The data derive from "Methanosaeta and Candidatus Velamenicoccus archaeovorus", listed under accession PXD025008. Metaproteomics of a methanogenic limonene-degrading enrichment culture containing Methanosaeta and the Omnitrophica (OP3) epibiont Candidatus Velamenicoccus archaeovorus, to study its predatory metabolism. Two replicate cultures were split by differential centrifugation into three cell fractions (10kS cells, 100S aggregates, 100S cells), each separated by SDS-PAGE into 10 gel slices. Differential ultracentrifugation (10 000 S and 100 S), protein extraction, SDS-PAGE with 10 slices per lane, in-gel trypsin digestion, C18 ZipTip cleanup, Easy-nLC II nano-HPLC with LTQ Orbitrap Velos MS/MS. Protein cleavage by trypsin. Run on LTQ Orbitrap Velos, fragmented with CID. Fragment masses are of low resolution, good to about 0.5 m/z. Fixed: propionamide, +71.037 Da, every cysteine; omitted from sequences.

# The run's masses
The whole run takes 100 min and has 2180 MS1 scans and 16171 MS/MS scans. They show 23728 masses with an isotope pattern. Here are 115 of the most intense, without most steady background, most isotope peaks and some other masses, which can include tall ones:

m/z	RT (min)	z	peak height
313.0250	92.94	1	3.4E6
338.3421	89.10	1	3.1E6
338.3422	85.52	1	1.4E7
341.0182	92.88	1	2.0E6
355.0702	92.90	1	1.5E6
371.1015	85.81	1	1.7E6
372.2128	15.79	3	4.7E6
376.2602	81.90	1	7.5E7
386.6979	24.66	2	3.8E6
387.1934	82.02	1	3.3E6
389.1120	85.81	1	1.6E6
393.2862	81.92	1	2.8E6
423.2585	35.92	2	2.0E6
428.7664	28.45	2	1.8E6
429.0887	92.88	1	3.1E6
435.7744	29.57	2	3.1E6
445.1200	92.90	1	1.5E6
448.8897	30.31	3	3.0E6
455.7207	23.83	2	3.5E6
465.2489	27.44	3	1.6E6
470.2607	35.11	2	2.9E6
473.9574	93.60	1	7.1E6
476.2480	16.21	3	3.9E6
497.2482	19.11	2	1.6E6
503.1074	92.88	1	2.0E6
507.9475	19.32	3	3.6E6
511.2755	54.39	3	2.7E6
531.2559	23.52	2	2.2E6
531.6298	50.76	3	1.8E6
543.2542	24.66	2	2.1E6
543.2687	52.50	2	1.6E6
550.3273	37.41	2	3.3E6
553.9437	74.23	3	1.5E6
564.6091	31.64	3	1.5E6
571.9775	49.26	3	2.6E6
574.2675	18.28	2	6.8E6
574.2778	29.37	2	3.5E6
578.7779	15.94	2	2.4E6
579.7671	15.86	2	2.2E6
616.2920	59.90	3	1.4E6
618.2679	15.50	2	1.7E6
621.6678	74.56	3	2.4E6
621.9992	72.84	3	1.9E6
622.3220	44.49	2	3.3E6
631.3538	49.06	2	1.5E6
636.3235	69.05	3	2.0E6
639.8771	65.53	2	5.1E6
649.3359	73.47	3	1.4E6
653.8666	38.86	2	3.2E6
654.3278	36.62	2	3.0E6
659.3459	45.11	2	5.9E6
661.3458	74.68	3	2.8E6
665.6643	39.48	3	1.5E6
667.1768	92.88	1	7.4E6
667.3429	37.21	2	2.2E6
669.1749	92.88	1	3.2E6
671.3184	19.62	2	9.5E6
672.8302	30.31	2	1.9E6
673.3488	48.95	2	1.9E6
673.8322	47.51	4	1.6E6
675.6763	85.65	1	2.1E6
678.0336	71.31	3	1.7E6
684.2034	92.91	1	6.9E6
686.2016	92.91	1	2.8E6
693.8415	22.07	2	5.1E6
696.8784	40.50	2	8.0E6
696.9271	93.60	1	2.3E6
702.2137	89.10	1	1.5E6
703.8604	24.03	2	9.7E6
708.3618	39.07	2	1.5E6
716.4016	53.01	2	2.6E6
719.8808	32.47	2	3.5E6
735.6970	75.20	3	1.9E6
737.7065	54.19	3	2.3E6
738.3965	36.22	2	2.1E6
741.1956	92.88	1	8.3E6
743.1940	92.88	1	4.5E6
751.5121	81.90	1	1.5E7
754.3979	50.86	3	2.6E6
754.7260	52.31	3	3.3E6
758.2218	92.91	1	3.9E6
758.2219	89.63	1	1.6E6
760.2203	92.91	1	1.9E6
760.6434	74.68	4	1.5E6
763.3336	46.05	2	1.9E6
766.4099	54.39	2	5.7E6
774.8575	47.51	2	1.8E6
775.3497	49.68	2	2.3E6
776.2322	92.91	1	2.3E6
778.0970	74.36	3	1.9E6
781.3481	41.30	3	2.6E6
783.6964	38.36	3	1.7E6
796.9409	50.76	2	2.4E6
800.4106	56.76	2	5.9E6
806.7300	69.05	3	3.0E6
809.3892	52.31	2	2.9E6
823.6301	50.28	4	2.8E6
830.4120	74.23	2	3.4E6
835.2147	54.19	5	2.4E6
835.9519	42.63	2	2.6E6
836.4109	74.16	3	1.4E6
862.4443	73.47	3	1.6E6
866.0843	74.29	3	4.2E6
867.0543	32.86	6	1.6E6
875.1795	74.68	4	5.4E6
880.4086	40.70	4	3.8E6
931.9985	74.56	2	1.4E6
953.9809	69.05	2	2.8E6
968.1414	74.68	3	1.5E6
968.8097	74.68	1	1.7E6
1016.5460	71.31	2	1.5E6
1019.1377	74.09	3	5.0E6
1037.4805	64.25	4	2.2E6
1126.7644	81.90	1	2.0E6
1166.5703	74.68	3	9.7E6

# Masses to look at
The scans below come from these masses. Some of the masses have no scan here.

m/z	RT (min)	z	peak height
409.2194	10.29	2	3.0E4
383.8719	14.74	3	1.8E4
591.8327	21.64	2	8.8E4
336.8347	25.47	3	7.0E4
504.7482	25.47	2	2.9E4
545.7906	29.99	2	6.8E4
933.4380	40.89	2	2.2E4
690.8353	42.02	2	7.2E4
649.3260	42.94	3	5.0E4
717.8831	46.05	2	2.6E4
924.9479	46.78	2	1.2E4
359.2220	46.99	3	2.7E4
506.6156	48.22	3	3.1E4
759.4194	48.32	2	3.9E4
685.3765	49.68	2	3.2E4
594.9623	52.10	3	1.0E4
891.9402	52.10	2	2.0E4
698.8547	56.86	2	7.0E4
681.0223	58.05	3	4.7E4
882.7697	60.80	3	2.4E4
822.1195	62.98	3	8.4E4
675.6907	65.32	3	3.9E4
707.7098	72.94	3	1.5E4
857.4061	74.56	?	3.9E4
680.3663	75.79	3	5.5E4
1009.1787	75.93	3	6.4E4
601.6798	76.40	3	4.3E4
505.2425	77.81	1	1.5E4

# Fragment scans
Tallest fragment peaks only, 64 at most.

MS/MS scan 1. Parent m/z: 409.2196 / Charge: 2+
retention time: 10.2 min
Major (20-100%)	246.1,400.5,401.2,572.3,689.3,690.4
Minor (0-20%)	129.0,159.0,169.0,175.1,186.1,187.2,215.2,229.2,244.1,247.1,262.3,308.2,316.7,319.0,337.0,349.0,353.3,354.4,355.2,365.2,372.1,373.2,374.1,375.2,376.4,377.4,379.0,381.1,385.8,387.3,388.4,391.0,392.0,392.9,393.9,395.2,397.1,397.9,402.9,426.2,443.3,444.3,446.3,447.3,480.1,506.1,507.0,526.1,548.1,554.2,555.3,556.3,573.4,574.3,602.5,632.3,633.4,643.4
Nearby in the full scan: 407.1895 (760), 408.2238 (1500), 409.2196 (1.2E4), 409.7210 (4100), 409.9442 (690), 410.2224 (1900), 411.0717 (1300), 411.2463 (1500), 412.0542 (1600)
Ion assignments: {"175.1": "y1", "246.1": "y2", "375.2": "y3", "446.3": "y4", "632.3": "y5", "316.7": "y5²⁺", "689.3": "y6", "186.1": "b2", "372.1": "b3", "572.3": "b5", "643.4": "b6", "169.0": "b2-NH3", "355.2": "b3-NH3", "554.2": "b5-H2O", "555.3": "b5-NH3", "400.5": "parent-H2O²⁺", "447.3": "y4 iso1", "556.3": "b5-NH3 iso1", "573.4": "b5 iso1", "633.4": "y5 iso1", "690.4": "y6 iso1"}
Peptide call: KGWAEAR, probability 0.99

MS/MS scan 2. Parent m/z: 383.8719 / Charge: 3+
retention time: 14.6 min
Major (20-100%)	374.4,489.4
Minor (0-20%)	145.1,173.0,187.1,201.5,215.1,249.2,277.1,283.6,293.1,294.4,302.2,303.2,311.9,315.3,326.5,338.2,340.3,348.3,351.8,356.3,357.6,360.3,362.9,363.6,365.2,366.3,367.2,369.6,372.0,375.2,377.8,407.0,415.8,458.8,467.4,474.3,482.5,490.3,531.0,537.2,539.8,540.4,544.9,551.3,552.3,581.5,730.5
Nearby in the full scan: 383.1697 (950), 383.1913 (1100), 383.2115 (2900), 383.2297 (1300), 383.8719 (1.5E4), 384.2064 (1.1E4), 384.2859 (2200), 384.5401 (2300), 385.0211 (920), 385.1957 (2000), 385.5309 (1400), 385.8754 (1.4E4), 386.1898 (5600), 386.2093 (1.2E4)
Ion assignments: {"351.8": "y6²⁺", "489.4": "y8²⁺", "326.5": "y8³⁺", "539.8": "y9²⁺", "173.0": "b2", "374.4": "b7²⁺", "145.1": "a2", "377.8": "parent-H2O³⁺"}
Peptide call: ATFQNADVKR, probability 0.99

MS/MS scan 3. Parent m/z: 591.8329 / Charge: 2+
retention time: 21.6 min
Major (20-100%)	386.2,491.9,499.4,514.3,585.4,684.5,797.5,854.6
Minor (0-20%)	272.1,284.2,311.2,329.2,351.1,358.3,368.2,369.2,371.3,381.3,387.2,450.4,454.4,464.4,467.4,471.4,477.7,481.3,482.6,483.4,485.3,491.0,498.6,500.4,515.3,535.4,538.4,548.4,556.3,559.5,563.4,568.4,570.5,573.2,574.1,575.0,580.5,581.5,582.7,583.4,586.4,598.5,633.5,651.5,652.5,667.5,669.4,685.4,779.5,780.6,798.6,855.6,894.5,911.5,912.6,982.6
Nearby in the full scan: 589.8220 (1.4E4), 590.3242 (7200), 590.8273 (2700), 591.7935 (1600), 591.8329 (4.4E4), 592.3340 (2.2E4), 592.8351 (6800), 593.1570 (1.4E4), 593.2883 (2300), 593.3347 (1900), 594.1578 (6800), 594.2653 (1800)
Ion assignments: {"272.1": "y2", "514.3": "y4", "585.4": "y5", "684.5": "y6", "854.6": "y8", "982.6": "y9", "491.9": "y9²⁺", "535.4": "y10²⁺", "499.4": "b5", "598.5": "b6", "669.4": "b7", "911.5": "b9", "568.4": "y5-NH3", "311.2": "b3-H2O", "481.3": "b5-H2O", "580.5": "b6-H2O", "651.5": "b7-H2O", "894.5": "b9-NH3", "471.4": "a5", "386.2": "b4 or y3", "797.5": "y7 or b8", "582.7": "parent-H2O²⁺", "500.4": "b5 iso1", "515.3": "y4 iso1", "586.4": "y5 iso1", "685.4": "y6 iso1", "855.6": "y8 iso1", "912.6": "b9 iso1"}
Peptide call: ISQGIVAQNPR, probability 0.99

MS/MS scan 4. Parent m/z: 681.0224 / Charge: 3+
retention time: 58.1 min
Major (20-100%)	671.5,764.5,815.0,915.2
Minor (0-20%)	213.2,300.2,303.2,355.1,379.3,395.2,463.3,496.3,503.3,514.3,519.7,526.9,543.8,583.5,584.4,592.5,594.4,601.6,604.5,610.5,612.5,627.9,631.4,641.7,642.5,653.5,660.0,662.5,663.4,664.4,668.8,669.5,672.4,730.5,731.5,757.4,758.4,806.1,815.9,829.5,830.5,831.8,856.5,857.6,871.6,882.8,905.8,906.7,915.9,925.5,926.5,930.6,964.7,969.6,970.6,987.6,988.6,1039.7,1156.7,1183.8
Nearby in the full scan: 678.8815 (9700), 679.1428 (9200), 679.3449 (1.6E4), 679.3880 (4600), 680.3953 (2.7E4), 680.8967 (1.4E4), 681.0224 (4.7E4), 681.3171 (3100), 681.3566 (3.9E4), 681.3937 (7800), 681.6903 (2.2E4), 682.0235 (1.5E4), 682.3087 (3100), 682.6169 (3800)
Ion assignments: {"303.2": "y3", "925.5": "y8", "519.7": "y9²⁺", "584.4": "y10²⁺", "627.9": "y11²⁺", "671.5": "y12²⁺", "764.5": "y13²⁺", "815.0": "y14²⁺", "871.6": "y15²⁺", "915.2": "y16²⁺", "964.7": "y17²⁺", "213.2": "b2", "300.2": "b3", "514.3": "b5", "662.5": "y12-H2O²⁺", "395.2": "b4-H2O", "496.3": "b5-H2O", "856.5": "b8-H2O"}
Peptide call: LVSITWSSELPHLM(ox)QGAR, probability 0.99

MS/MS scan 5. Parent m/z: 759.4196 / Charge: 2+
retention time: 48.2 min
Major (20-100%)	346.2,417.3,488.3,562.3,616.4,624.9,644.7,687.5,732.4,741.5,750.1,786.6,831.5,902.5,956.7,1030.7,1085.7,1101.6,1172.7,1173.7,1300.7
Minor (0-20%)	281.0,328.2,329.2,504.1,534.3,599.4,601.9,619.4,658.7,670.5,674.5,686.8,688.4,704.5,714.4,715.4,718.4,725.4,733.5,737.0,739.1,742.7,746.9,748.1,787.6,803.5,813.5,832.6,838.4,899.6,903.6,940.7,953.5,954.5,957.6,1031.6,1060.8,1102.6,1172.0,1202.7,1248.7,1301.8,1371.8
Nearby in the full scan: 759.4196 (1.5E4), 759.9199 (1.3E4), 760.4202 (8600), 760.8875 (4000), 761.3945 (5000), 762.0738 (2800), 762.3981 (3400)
Ion assignments: {"346.2": "y3", "417.3": "y4", "488.3": "y5", "616.4": "y6", "687.5": "y7", "786.6": "y8", "899.6": "y9", "956.7": "y10", "1085.7": "y11", "1248.7": "y12", "624.9": "y12²⁺", "674.5": "y13²⁺", "562.3": "b5", "619.4": "b6", "732.4": "b7", "831.5": "b8", "902.5": "b9", "1030.7": "b10", "1101.6": "b11", "1172.7": "b12", "1300.7": "b13", "1371.8": "b14", "328.2": "y3-H2O", "599.4": "y6-NH3", "714.4": "b7-H2O", "813.5": "b8-H2O", "534.3": "a5", "704.5": "a7", "803.5": "a8", "688.4": "y7 iso1", "733.5": "b7 iso1", "787.6": "y8 iso1", "832.6": "b8 iso1", "903.6": "b9 iso1", "957.6": "y10 iso1", "1031.6": "b10 iso1", "1102.6": "b11 iso1", "1173.7": "b12 iso1", "1301.8": "b13 iso1"}
Peptide call: GIVYEGIVAQAAQAK, probability 0.99

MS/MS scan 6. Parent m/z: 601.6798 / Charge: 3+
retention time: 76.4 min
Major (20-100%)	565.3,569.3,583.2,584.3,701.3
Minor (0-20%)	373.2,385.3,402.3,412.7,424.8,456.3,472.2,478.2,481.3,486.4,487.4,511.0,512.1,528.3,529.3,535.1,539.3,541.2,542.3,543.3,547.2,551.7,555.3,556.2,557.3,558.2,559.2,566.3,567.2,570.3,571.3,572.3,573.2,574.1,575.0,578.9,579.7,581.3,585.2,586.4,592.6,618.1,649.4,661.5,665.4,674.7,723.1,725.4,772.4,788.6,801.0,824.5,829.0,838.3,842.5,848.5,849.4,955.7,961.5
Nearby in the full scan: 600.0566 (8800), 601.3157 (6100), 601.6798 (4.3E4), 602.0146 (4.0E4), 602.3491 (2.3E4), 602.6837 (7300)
Ion assignments: {"529.3": "y5", "586.4": "y6", "701.3": "y7", "848.5": "y8", "424.8": "y8²⁺", "961.5": "y9", "481.3": "y9²⁺", "574.1": "y11²⁺", "788.6": "y15²⁺", "456.3": "b5", "569.3": "b6", "842.5": "b9", "955.7": "b10", "772.4": "b16²⁺", "725.4": "b8-H2O", "829.0": "b17²⁺ or y16-H2O²⁺", "570.3": "b6 iso1", "849.4": "y8 iso1"}
Peptide call: GAVDLISSVLFDGGLVIK, probability 0.99

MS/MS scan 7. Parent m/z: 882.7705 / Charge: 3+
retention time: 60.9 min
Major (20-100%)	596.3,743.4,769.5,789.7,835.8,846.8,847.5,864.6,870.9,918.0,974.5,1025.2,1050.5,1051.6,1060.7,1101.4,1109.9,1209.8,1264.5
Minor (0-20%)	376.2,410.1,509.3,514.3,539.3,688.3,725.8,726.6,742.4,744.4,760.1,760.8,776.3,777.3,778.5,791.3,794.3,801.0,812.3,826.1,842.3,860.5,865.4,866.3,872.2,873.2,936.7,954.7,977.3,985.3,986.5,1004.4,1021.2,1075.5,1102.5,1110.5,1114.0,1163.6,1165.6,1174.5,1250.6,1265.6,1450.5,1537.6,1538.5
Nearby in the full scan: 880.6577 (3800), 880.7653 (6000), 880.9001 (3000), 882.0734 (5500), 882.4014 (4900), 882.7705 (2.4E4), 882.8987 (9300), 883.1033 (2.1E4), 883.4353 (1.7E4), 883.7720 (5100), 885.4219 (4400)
Ion assignments: {"791.3": "y7", "1050.5": "y10", "1163.6": "y11", "760.8": "y14²⁺", "789.7": "y15²⁺", "846.8": "y16²⁺", "918.0": "y18²⁺", "974.5": "y19²⁺", "1025.2": "y20²⁺", "1060.7": "y21²⁺", "1109.9": "y22²⁺", "1174.5": "y23²⁺", "1209.8": "y24²⁺", "812.3": "b8", "954.7": "b10", "742.4": "b15²⁺", "870.9": "b18²⁺", "985.3": "b20²⁺", "509.3": "b5-H2O", "1051.6": "y10 iso1"}
Peptide call: EVAQVATIAAN(deam)GDNKIGSDIAEAMEK, probability 0.95

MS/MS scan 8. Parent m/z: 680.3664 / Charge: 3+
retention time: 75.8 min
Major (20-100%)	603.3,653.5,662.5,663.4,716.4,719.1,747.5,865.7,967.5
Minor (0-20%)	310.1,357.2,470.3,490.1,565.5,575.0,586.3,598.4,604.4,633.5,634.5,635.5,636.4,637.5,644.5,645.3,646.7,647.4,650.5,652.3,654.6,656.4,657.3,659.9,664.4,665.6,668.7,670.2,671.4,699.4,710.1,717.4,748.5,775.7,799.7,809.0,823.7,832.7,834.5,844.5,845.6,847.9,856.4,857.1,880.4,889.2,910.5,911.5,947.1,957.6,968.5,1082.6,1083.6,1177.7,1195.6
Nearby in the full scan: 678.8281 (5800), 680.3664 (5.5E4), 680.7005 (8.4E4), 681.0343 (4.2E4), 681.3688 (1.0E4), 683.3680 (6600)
Ion assignments: {"310.1": "y2", "633.5": "y5", "747.5": "y6", "910.5": "y7", "967.5": "y8", "1082.6": "y9", "1195.6": "y10", "598.4": "y10²⁺", "662.5": "y11²⁺", "719.1": "y12²⁺", "832.7": "y14²⁺", "889.2": "y15²⁺", "490.1": "b4", "603.3": "b5", "716.4": "b6", "844.5": "b7", "957.6": "b8", "565.5": "b10²⁺", "809.0": "b14²⁺", "865.7": "b15²⁺", "947.1": "b16²⁺", "1177.7": "y10-H2O", "653.5": "y11-H2O²⁺", "710.1": "y12-H2O²⁺", "586.3": "b5-NH3", "699.4": "b6-NH3", "470.3": "b8-H2O²⁺", "604.4": "b5 iso1", "634.5": "y5 iso1", "717.4": "b6 iso1", "748.5": "y6 iso1", "845.6": "b7 iso1", "911.5": "y7 iso1", "968.5": "y8 iso1", "1083.6": "y9 iso1"}
Peptide call: DFLNLIQLDGYNPLIYK, probability 0.99

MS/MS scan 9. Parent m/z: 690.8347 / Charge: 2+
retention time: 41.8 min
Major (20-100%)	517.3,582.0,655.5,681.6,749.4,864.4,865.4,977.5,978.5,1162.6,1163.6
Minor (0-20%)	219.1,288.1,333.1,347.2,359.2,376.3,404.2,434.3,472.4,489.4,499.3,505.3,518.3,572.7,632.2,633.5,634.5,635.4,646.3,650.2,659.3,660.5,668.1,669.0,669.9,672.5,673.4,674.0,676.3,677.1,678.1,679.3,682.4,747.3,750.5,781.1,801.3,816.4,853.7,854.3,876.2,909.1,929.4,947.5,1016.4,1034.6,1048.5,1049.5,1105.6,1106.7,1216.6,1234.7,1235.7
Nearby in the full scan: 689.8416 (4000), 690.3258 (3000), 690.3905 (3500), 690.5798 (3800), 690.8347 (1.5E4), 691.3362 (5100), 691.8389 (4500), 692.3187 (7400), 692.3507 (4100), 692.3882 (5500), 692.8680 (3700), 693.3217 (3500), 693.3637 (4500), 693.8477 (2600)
Ion assignments: {"347.2": "y3", "434.3": "y4", "505.3": "y5", "749.4": "y7", "864.4": "y8", "977.5": "y9", "1048.5": "y10", "1105.6": "y11", "1162.6": "y12", "582.0": "y12²⁺", "655.5": "y13²⁺", "219.1": "b2", "333.1": "b4", "404.2": "b5", "517.3": "b6", "632.2": "b7", "747.3": "b8", "947.5": "b10", "1234.7": "b13", "499.3": "b6-H2O", "929.4": "b10-H2O", "1016.4": "b11-H2O", "1216.6": "b13-H2O", "376.3": "a5", "489.4": "y9²⁺ or a6", "681.6": "parent-H2O²⁺", "518.3": "b6 iso1", "750.5": "y7 iso1", "865.4": "y8 iso1", "978.5": "y9 iso1", "1049.5": "y10 iso1", "1106.7": "y11 iso1", "1163.6": "y12 iso1", "1235.7": "b13 iso1"}
Peptide call: AFGGALDDEASSIK, probability 0.99

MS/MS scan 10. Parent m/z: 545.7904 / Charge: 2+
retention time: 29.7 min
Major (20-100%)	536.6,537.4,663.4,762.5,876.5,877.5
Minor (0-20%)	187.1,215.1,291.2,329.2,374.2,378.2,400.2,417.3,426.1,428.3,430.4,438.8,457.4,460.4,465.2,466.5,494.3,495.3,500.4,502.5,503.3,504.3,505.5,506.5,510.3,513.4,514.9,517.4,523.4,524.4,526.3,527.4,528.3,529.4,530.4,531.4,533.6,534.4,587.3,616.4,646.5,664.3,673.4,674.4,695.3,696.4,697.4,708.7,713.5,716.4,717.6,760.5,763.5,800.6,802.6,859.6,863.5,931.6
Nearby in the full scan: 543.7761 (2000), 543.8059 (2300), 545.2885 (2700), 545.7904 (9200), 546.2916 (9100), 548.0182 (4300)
Ion assignments: {"291.2": "y3", "378.2": "y4", "663.4": "y7", "762.5": "y8", "876.5": "y9", "438.8": "y9²⁺", "215.1": "b2", "329.2": "b3", "428.3": "b4", "713.5": "b7", "800.6": "b8", "526.3": "b5-NH3", "695.3": "b7-H2O", "696.4": "b7-NH3", "187.1": "a2", "400.2": "a4", "536.6": "parent-H2O²⁺", "664.3": "y7 iso1", "763.5": "y8 iso1", "877.5": "y9 iso1"}
Peptide call: TLNVN(deam)GISGSK, probability 0.95

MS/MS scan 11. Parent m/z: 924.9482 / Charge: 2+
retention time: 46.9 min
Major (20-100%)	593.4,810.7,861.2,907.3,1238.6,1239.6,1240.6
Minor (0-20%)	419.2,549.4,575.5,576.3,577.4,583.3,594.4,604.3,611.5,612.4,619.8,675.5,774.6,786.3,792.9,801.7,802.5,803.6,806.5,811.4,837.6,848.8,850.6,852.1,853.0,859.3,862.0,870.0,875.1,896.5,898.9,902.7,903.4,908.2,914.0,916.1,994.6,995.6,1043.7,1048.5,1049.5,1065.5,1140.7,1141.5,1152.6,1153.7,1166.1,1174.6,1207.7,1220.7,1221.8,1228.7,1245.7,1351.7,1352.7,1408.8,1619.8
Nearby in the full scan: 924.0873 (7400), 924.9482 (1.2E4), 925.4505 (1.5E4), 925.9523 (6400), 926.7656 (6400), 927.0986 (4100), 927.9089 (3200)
Ion assignments: {"419.2": "y5", "604.3": "y7", "675.5": "y8", "806.5": "y9", "907.3": "y10", "994.6": "y11", "1141.5": "y12", "1238.6": "y13", "619.8": "y13²⁺", "1351.7": "y14", "1408.8": "y15", "1619.8": "y17", "810.7": "y17²⁺", "861.2": "y18²⁺", "611.5": "b7", "1043.7": "b11", "1174.6": "b12", "1245.7": "b13", "1220.7": "y13-H2O", "801.7": "y17-H2O²⁺", "852.1": "y18-H2O²⁺", "593.4": "b7-H2O", "837.6": "b9-H2O", "1228.7": "b13-NH3", "583.3": "a7", "916.1": "parent-H2O²⁺", "612.4": "b7 iso1", "908.2": "y10 iso1", "995.6": "y11 iso1", "1239.6": "y13 iso1", "1352.7": "y14 iso1"}
Peptide call: GATPNGLPFSTMAGQTGGGK, probability 0.99

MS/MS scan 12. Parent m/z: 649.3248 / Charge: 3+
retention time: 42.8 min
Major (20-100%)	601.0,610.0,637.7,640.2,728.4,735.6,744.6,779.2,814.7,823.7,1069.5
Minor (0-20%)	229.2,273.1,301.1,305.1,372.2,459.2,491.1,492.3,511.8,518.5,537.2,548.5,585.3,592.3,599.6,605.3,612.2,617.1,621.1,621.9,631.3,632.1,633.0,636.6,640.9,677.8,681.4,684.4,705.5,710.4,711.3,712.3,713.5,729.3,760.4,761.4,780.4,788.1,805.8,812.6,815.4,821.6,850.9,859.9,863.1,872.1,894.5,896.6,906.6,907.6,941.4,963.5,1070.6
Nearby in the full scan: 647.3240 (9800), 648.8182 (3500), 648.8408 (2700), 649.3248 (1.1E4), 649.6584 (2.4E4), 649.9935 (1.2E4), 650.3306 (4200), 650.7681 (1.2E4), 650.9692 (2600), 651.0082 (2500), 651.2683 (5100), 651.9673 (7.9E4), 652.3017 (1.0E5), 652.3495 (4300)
Ion assignments: {"305.1": "y3", "491.1": "y5", "592.3": "y6", "705.5": "y7", "906.6": "y9", "963.5": "y10", "610.0": "y13²⁺", "744.6": "y16²⁺", "788.1": "y17²⁺", "823.7": "y18²⁺", "301.1": "b2", "372.2": "b3", "459.2": "b4", "677.8": "b14²⁺", "821.6": "b17²⁺", "872.1": "b18²⁺", "601.0": "y13-H2O²⁺", "735.6": "y16-H2O²⁺", "814.7": "y18-H2O²⁺", "640.2": "b6-NH3", "710.4": "b7-H2O", "711.3": "b7-NH3", "812.6": "b17-H2O²⁺", "273.1": "a2", "728.4": "b7 or b15²⁺", "712.3": "b7-NH3 iso1"}
Peptide call: NWASPTAPGTGNSITSVTGK, probability 0.99

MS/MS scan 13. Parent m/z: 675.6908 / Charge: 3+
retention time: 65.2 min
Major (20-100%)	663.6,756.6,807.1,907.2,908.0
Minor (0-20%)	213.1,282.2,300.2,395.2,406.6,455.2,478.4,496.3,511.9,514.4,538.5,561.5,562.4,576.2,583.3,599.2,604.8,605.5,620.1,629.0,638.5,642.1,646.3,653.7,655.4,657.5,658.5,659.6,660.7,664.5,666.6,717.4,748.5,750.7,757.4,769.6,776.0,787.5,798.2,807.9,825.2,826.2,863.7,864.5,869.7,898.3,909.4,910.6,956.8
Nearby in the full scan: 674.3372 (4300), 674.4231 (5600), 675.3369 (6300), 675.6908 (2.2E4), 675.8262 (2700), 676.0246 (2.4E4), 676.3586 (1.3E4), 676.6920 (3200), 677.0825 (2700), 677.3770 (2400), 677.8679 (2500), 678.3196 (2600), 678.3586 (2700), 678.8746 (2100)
Relative to scan 4, the neutral mass is about 15.99 Da lighter. Recurring here: that scan's b2. Shifted by that mass, divided by the ion's charge: that scan's y8 to 909.4, y9²⁺ to 511.9, y11²⁺ to 620.1, y12²⁺ to 663.6, y13²⁺ to 756.6.
Ion assignments: {"909.4": "y8", "455.2": "y8²⁺", "511.9": "y9²⁺", "620.1": "y11²⁺", "663.6": "y12²⁺", "756.6": "y13²⁺", "807.1": "y14²⁺", "863.7": "y15²⁺", "907.2": "y16²⁺", "956.8": "y17²⁺", "213.1": "b2", "657.5": "y6-H2O", "658.5": "y6-NH3", "395.2": "b4-H2O", "659.6": "y6-NH3 iso1", "910.6": "y8 iso1"}
Peptide call: LVSITWSSELPHLMQGAR, probability 0.99

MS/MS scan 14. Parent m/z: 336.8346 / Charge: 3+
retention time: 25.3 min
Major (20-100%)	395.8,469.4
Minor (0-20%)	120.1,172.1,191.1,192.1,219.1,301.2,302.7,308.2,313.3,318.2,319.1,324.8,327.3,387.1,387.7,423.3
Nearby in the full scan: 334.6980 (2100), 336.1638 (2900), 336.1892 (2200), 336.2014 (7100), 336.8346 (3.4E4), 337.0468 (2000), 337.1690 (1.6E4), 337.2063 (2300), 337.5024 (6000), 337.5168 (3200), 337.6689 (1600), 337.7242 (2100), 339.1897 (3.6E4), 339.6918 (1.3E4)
Ion assignments: {"302.7": "y5²⁺", "395.8": "y6²⁺", "469.4": "y7²⁺", "219.1": "b2", "191.1": "a2", "120.1": "F immonium"}
Peptide call: AFWGDKER, probability 0.90

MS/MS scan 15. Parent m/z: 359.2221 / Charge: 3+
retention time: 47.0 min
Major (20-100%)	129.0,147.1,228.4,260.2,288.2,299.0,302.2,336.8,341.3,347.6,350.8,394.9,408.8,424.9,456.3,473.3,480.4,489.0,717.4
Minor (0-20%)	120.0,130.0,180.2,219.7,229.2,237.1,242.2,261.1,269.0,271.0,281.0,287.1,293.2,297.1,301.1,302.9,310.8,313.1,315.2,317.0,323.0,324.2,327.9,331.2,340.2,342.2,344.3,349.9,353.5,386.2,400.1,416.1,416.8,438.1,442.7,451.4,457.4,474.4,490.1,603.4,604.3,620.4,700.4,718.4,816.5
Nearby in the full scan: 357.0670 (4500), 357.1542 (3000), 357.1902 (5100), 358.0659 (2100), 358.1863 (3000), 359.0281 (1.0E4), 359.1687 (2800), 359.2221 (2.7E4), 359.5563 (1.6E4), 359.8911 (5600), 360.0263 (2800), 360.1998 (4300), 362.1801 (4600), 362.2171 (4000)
Ion assignments: {"147.1": "y1", "260.2": "y2", "180.2": "y3²⁺", "473.3": "y4", "237.1": "y4²⁺", "620.4": "y5", "310.8": "y5²⁺", "424.9": "y7²⁺", "489.0": "y8²⁺", "341.3": "b3", "456.3": "b4", "603.4": "b5", "302.2": "b5²⁺", "717.4": "b6", "816.5": "b7", "408.8": "b7²⁺", "242.2": "y2-H2O", "219.7": "b4-H2O²⁺", "293.2": "b5-H2O²⁺", "700.4": "b6-NH3", "353.5": "parent-H2O³⁺", "120.0": "F immonium", "457.4": "b4 iso1", "474.4": "y4 iso1", "604.3": "b5 iso1"}
Peptide call: VKLDFNVLK, probability 0.99

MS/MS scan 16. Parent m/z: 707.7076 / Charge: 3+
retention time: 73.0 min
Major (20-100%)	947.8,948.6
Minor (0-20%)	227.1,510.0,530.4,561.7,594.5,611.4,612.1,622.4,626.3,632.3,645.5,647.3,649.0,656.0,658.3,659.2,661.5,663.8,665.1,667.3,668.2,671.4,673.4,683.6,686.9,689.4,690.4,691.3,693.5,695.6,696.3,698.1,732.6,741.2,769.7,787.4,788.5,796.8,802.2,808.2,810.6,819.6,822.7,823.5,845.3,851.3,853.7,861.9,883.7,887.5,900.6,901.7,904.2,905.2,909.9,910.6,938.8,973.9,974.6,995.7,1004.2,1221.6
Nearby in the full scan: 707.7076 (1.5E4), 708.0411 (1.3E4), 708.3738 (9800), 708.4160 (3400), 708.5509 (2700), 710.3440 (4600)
Ion assignments: {"530.4": "y4", "658.3": "y5", "787.4": "y6", "900.6": "y7", "632.3": "b6", "1221.6": "b12", "611.4": "b12²⁺", "732.6": "b14²⁺", "909.9": "b17²⁺", "973.9": "b18²⁺", "227.1": "b2-NH3", "659.2": "y5 iso1", "788.5": "y6 iso1", "901.7": "y7 iso1"}
Peptide call: DKVAAFSAAFNVIEQNIQR, probability 0.90

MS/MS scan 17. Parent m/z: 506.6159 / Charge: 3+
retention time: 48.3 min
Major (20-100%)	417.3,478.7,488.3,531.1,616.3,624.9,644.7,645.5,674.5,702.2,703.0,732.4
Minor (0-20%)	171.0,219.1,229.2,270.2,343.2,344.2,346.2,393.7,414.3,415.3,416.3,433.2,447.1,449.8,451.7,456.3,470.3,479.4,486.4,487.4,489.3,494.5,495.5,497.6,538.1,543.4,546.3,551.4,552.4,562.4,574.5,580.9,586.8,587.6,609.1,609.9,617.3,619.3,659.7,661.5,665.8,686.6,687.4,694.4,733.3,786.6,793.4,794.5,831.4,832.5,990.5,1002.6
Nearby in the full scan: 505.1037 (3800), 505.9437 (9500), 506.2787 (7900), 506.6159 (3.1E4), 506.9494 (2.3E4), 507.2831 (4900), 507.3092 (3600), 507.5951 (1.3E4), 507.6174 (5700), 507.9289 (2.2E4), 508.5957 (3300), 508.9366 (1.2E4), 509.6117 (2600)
The same neutral mass as scan 5, at another charge and at about the same time. The peaks in common include that scan's y3, y4, y5, y6, y7, y8, y12²⁺ and y13²⁺.
Ion assignments: {"346.2": "y3", "417.3": "y4", "488.3": "y5", "616.3": "y6", "687.4": "y7", "344.2": "y7²⁺", "786.6": "y8", "393.7": "y8²⁺", "478.7": "y10²⁺", "543.4": "y11²⁺", "624.9": "y12²⁺", "674.5": "y13²⁺", "171.0": "b2", "270.2": "b3", "433.2": "b4", "562.4": "b5", "619.3": "b6", "732.4": "b7", "831.4": "b8", "451.7": "b9²⁺", "551.4": "b11²⁺", "586.8": "b12²⁺", "686.6": "b14²⁺", "489.3": "y5 iso1", "617.3": "y6 iso1", "733.3": "b7 iso1", "832.5": "b8 iso1"}
Peptide call: GIVYEGIVAQAAQAK, probability 0.99

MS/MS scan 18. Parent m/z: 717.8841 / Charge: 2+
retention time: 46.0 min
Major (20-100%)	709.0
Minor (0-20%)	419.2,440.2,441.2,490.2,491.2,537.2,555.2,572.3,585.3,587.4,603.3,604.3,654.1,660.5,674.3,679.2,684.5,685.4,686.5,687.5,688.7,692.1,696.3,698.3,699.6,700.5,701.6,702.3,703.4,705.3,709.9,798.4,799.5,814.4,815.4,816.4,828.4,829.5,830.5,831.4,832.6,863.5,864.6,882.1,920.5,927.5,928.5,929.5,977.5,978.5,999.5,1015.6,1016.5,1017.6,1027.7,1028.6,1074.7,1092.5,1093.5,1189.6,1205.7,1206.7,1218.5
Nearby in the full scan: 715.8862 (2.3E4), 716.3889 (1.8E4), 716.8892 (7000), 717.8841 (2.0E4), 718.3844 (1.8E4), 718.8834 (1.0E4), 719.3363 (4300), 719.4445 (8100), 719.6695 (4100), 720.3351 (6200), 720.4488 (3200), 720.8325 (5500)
Ion assignments: {"419.2": "y4", "490.2": "y5", "603.3": "y6", "863.5": "y8", "920.5": "y9", "977.5": "y10", "1092.5": "y11", "1205.7": "y12", "1016.5": "b10", "440.2": "b4-H2O", "555.2": "b6-NH3", "702.3": "b7-NH3", "815.4": "b8-NH3", "927.5": "b9-H2O", "928.5": "b9-NH3", "709.0": "parent-H2O²⁺", "491.2": "y5 iso1", "604.3": "y6 iso1", "703.4": "b7-NH3 iso1", "816.4": "b8-NH3 iso1", "864.6": "y8 iso1", "929.5": "b9-NH3 iso1", "978.5": "y10 iso1", "1017.6": "b10 iso1", "1093.5": "y11 iso1", "1206.7": "y12 iso1"}
Peptide call: QTIDGGFIIAGNTK, probability 0.99

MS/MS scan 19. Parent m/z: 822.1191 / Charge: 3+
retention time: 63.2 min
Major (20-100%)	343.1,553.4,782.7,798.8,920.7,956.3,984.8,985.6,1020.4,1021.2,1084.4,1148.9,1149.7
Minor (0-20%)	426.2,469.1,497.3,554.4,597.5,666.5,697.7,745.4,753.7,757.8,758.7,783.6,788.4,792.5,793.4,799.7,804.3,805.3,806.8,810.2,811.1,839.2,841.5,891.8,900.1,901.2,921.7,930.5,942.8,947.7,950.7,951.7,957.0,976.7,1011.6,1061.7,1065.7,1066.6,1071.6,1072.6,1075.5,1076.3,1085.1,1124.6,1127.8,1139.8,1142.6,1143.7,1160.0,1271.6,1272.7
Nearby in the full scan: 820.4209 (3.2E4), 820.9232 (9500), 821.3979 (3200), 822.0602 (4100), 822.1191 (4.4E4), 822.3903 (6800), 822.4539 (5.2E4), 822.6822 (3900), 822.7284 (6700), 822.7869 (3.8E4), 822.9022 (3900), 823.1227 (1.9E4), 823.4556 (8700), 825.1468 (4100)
Ion assignments: {"343.1": "y3", "553.4": "y5", "666.5": "y6", "950.7": "y9", "1065.7": "y10", "597.5": "y11²⁺", "697.7": "y13²⁺", "782.7": "y15²⁺", "839.2": "y16²⁺", "920.7": "y17²⁺", "956.3": "y18²⁺", "984.8": "y19²⁺", "1020.4": "y20²⁺", "1084.4": "y21²⁺", "1148.9": "y22²⁺", "798.8": "y23³⁺", "426.2": "b4", "497.3": "b5", "788.4": "b8", "1071.6": "b11", "1142.6": "b12", "1271.6": "b13", "757.8": "b15²⁺", "900.1": "b18²⁺", "1061.7": "b21²⁺", "1139.8": "y22-H2O²⁺", "1124.6": "b12-H2O", "930.5": "a10", "554.4": "y5 iso1", "951.7": "y9 iso1", "1066.6": "y10 iso1", "1072.6": "b11 iso1", "1143.7": "b12 iso1", "1272.7": "b13 iso1"}
Peptide call: APEQAGAYLGIAEKDGNLIPIPVK, probability 0.99

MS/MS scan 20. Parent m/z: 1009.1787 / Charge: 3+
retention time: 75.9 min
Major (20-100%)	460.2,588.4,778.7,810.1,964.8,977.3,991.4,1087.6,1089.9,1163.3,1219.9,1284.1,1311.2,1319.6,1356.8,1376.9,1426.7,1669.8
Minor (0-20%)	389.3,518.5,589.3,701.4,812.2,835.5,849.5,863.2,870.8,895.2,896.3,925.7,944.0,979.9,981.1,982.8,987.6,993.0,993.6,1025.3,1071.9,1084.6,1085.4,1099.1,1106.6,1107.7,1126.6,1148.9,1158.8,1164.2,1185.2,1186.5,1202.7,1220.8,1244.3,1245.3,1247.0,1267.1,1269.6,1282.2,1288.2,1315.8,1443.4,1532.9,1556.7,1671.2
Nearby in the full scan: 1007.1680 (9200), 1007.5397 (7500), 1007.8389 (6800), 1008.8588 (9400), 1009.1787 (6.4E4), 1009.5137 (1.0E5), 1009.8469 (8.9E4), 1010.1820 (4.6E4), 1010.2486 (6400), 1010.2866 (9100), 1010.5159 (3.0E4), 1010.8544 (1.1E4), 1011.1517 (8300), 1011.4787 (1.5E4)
Ion assignments: {"389.3": "y3", "460.2": "y4", "588.4": "y5", "701.4": "y6", "977.3": "y8", "1106.6": "y9", "1269.6": "y10", "1356.8": "y11", "1311.2": "y22²⁺", "1087.6": "b9", "1202.7": "b10", "1315.8": "b11", "1556.7": "b13", "1669.8": "b14", "835.5": "b14²⁺", "1025.3": "b17²⁺", "1089.9": "b18²⁺", "1163.3": "b19²⁺", "1219.9": "b20²⁺", "1284.1": "b21²⁺", "1319.6": "b22²⁺", "1376.9": "b23²⁺", "1426.7": "b24²⁺"}
Peptide call: EIYPM(ox)PNLLDLQLLSYEEFLQADVR, probability 0.99

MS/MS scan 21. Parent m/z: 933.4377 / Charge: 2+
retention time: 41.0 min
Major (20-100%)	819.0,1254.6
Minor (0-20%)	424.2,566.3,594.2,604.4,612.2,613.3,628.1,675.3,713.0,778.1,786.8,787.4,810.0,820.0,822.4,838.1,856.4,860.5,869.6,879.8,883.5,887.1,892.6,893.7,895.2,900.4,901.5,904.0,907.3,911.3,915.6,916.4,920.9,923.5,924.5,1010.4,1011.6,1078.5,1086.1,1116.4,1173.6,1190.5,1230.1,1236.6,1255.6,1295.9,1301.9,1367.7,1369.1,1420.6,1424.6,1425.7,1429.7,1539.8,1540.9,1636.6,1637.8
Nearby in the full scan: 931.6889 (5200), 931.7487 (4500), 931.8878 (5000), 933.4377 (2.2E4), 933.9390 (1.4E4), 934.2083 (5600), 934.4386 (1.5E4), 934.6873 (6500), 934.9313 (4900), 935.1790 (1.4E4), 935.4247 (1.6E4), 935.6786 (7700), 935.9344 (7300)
Relative to scan 11, this peptide measures about 16.98 Da heavier. Shared peaks include that scan's y8. Shifted by that mass, divided by the ion's charge: scan 11's y17²⁺ to 819.0, y18²⁺ to 869.6.
Ion assignments: {"675.3": "y8", "822.4": "y9", "923.5": "y10", "1010.4": "y11", "1254.6": "y13", "1367.7": "y14", "1424.6": "y15", "713.0": "y15²⁺", "819.0": "y17²⁺", "869.6": "y18²⁺", "612.2": "b7", "856.4": "b9", "810.0": "y17-H2O²⁺", "594.2": "b7-H2O", "613.3": "b7 iso1", "924.5": "y10 iso1", "1255.6": "y13 iso1", "1425.7": "y15 iso1"}
Peptide call: GATPN(deam)GLPFSTM(ox)AGQTGGGK, probability 0.98

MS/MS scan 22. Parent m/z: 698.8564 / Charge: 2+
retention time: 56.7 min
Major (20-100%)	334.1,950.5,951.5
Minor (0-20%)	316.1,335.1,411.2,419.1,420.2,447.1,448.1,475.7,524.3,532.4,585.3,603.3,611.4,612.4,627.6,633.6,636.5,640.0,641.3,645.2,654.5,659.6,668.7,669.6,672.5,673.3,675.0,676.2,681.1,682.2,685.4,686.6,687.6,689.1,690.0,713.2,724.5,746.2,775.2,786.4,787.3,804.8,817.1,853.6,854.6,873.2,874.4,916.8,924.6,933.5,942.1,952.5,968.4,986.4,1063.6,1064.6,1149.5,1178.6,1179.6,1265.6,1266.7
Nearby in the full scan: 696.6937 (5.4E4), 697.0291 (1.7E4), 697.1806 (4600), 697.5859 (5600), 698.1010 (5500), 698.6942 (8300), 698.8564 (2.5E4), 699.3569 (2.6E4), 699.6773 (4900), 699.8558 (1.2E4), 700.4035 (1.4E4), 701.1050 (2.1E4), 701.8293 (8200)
Ion assignments: {"411.2": "y3", "524.3": "y4", "611.4": "y5", "724.5": "y6", "853.6": "y7", "950.5": "y8", "475.7": "y8²⁺", "1063.6": "y9", "1178.6": "y10", "1265.6": "y11", "334.1": "b3", "447.1": "b4", "673.3": "b6", "786.4": "b7", "986.4": "b9", "1149.5": "b10", "316.1": "b3-H2O", "968.4": "b9-H2O", "419.1": "a4", "690.0": "parent-H2O²⁺", "448.1": "b4 iso1", "612.4": "y5 iso1", "787.3": "b7 iso1", "854.6": "y7 iso1", "951.5": "y8 iso1", "1064.6": "y9 iso1", "1179.6": "y10 iso1", "1266.7": "y11 iso1"}
Peptide call: MSDLPELSLYTK, probability 0.99

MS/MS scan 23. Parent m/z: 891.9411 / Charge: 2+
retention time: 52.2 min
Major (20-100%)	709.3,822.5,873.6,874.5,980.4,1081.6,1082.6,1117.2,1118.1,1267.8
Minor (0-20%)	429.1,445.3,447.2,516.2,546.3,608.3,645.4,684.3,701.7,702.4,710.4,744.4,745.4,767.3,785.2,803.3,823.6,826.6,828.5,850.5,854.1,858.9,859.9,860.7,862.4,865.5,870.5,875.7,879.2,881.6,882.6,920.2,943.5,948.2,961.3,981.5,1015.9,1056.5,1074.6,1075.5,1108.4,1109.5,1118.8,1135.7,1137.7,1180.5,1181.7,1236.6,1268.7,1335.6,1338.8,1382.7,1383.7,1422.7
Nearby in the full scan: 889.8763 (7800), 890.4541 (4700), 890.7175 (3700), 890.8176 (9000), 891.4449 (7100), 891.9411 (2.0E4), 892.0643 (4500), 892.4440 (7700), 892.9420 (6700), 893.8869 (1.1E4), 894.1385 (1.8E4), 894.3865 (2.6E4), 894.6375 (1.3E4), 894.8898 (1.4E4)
Ion assignments: {"445.3": "y4", "608.3": "y5", "709.3": "y6", "822.5": "y7", "447.2": "y8²⁺", "980.4": "y9", "1081.6": "y10", "1180.5": "y11", "1267.8": "y12", "1382.7": "y13", "516.2": "b5", "702.4": "b7", "803.3": "b8", "961.3": "b10", "1074.6": "b11", "684.3": "b7-H2O", "785.2": "b8-H2O", "943.5": "b10-H2O", "1056.5": "b11-H2O", "710.4": "y6 iso1", "823.6": "y7 iso1", "981.5": "y9 iso1", "1075.5": "b11 iso1", "1082.6": "y10 iso1", "1268.7": "y12 iso1", "1383.7": "y13 iso1"}
Peptide call: SPDTDSVTSAITYANLK, probability 0.99

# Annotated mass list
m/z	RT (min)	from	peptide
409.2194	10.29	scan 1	KGWAEAR
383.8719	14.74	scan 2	ATFQNADVKR
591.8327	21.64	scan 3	ISQGIVAQNPR
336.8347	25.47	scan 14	AFWGDKER
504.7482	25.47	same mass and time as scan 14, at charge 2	AFWGDKER
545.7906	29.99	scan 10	TLNVN(deam)GISGSK
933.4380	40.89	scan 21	GATPN(deam)GLPFSTM(ox)AGQTGGGK
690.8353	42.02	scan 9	AFGGALDDEASSIK
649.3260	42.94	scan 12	NWASPTAPGTGNSITSVTGK
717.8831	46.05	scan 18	QTIDGGFIIAGNTK
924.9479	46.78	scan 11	GATPNGLPFSTMAGQTGGGK
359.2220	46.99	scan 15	VKLDFNVLK
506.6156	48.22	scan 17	GIVYEGIVAQAAQAK
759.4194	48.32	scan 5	GIVYEGIVAQAAQAK
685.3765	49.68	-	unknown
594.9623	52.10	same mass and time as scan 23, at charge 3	SPDTDSVTSAITYANLK
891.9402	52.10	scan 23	SPDTDSVTSAITYANLK
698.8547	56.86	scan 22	MSDLPELSLYTK
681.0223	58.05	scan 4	LVSITWSSELPHLM(ox)QGAR
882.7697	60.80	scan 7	EVAQVATIAAN(deam)GDNKIGSDIAEAMEK
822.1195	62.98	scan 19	APEQAGAYLGIAEKDGNLIPIPVK
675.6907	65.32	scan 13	LVSITWSSELPHLMQGAR
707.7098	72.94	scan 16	DKVAAFSAAFNVIEQNIQR
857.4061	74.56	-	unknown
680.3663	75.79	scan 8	DFLNLIQLDGYNPLIYK
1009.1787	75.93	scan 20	EIYPM(ox)PNLLDLQLLSYEEFLQADVR
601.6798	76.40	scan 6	GAVDLISSVLFDGGLVIK
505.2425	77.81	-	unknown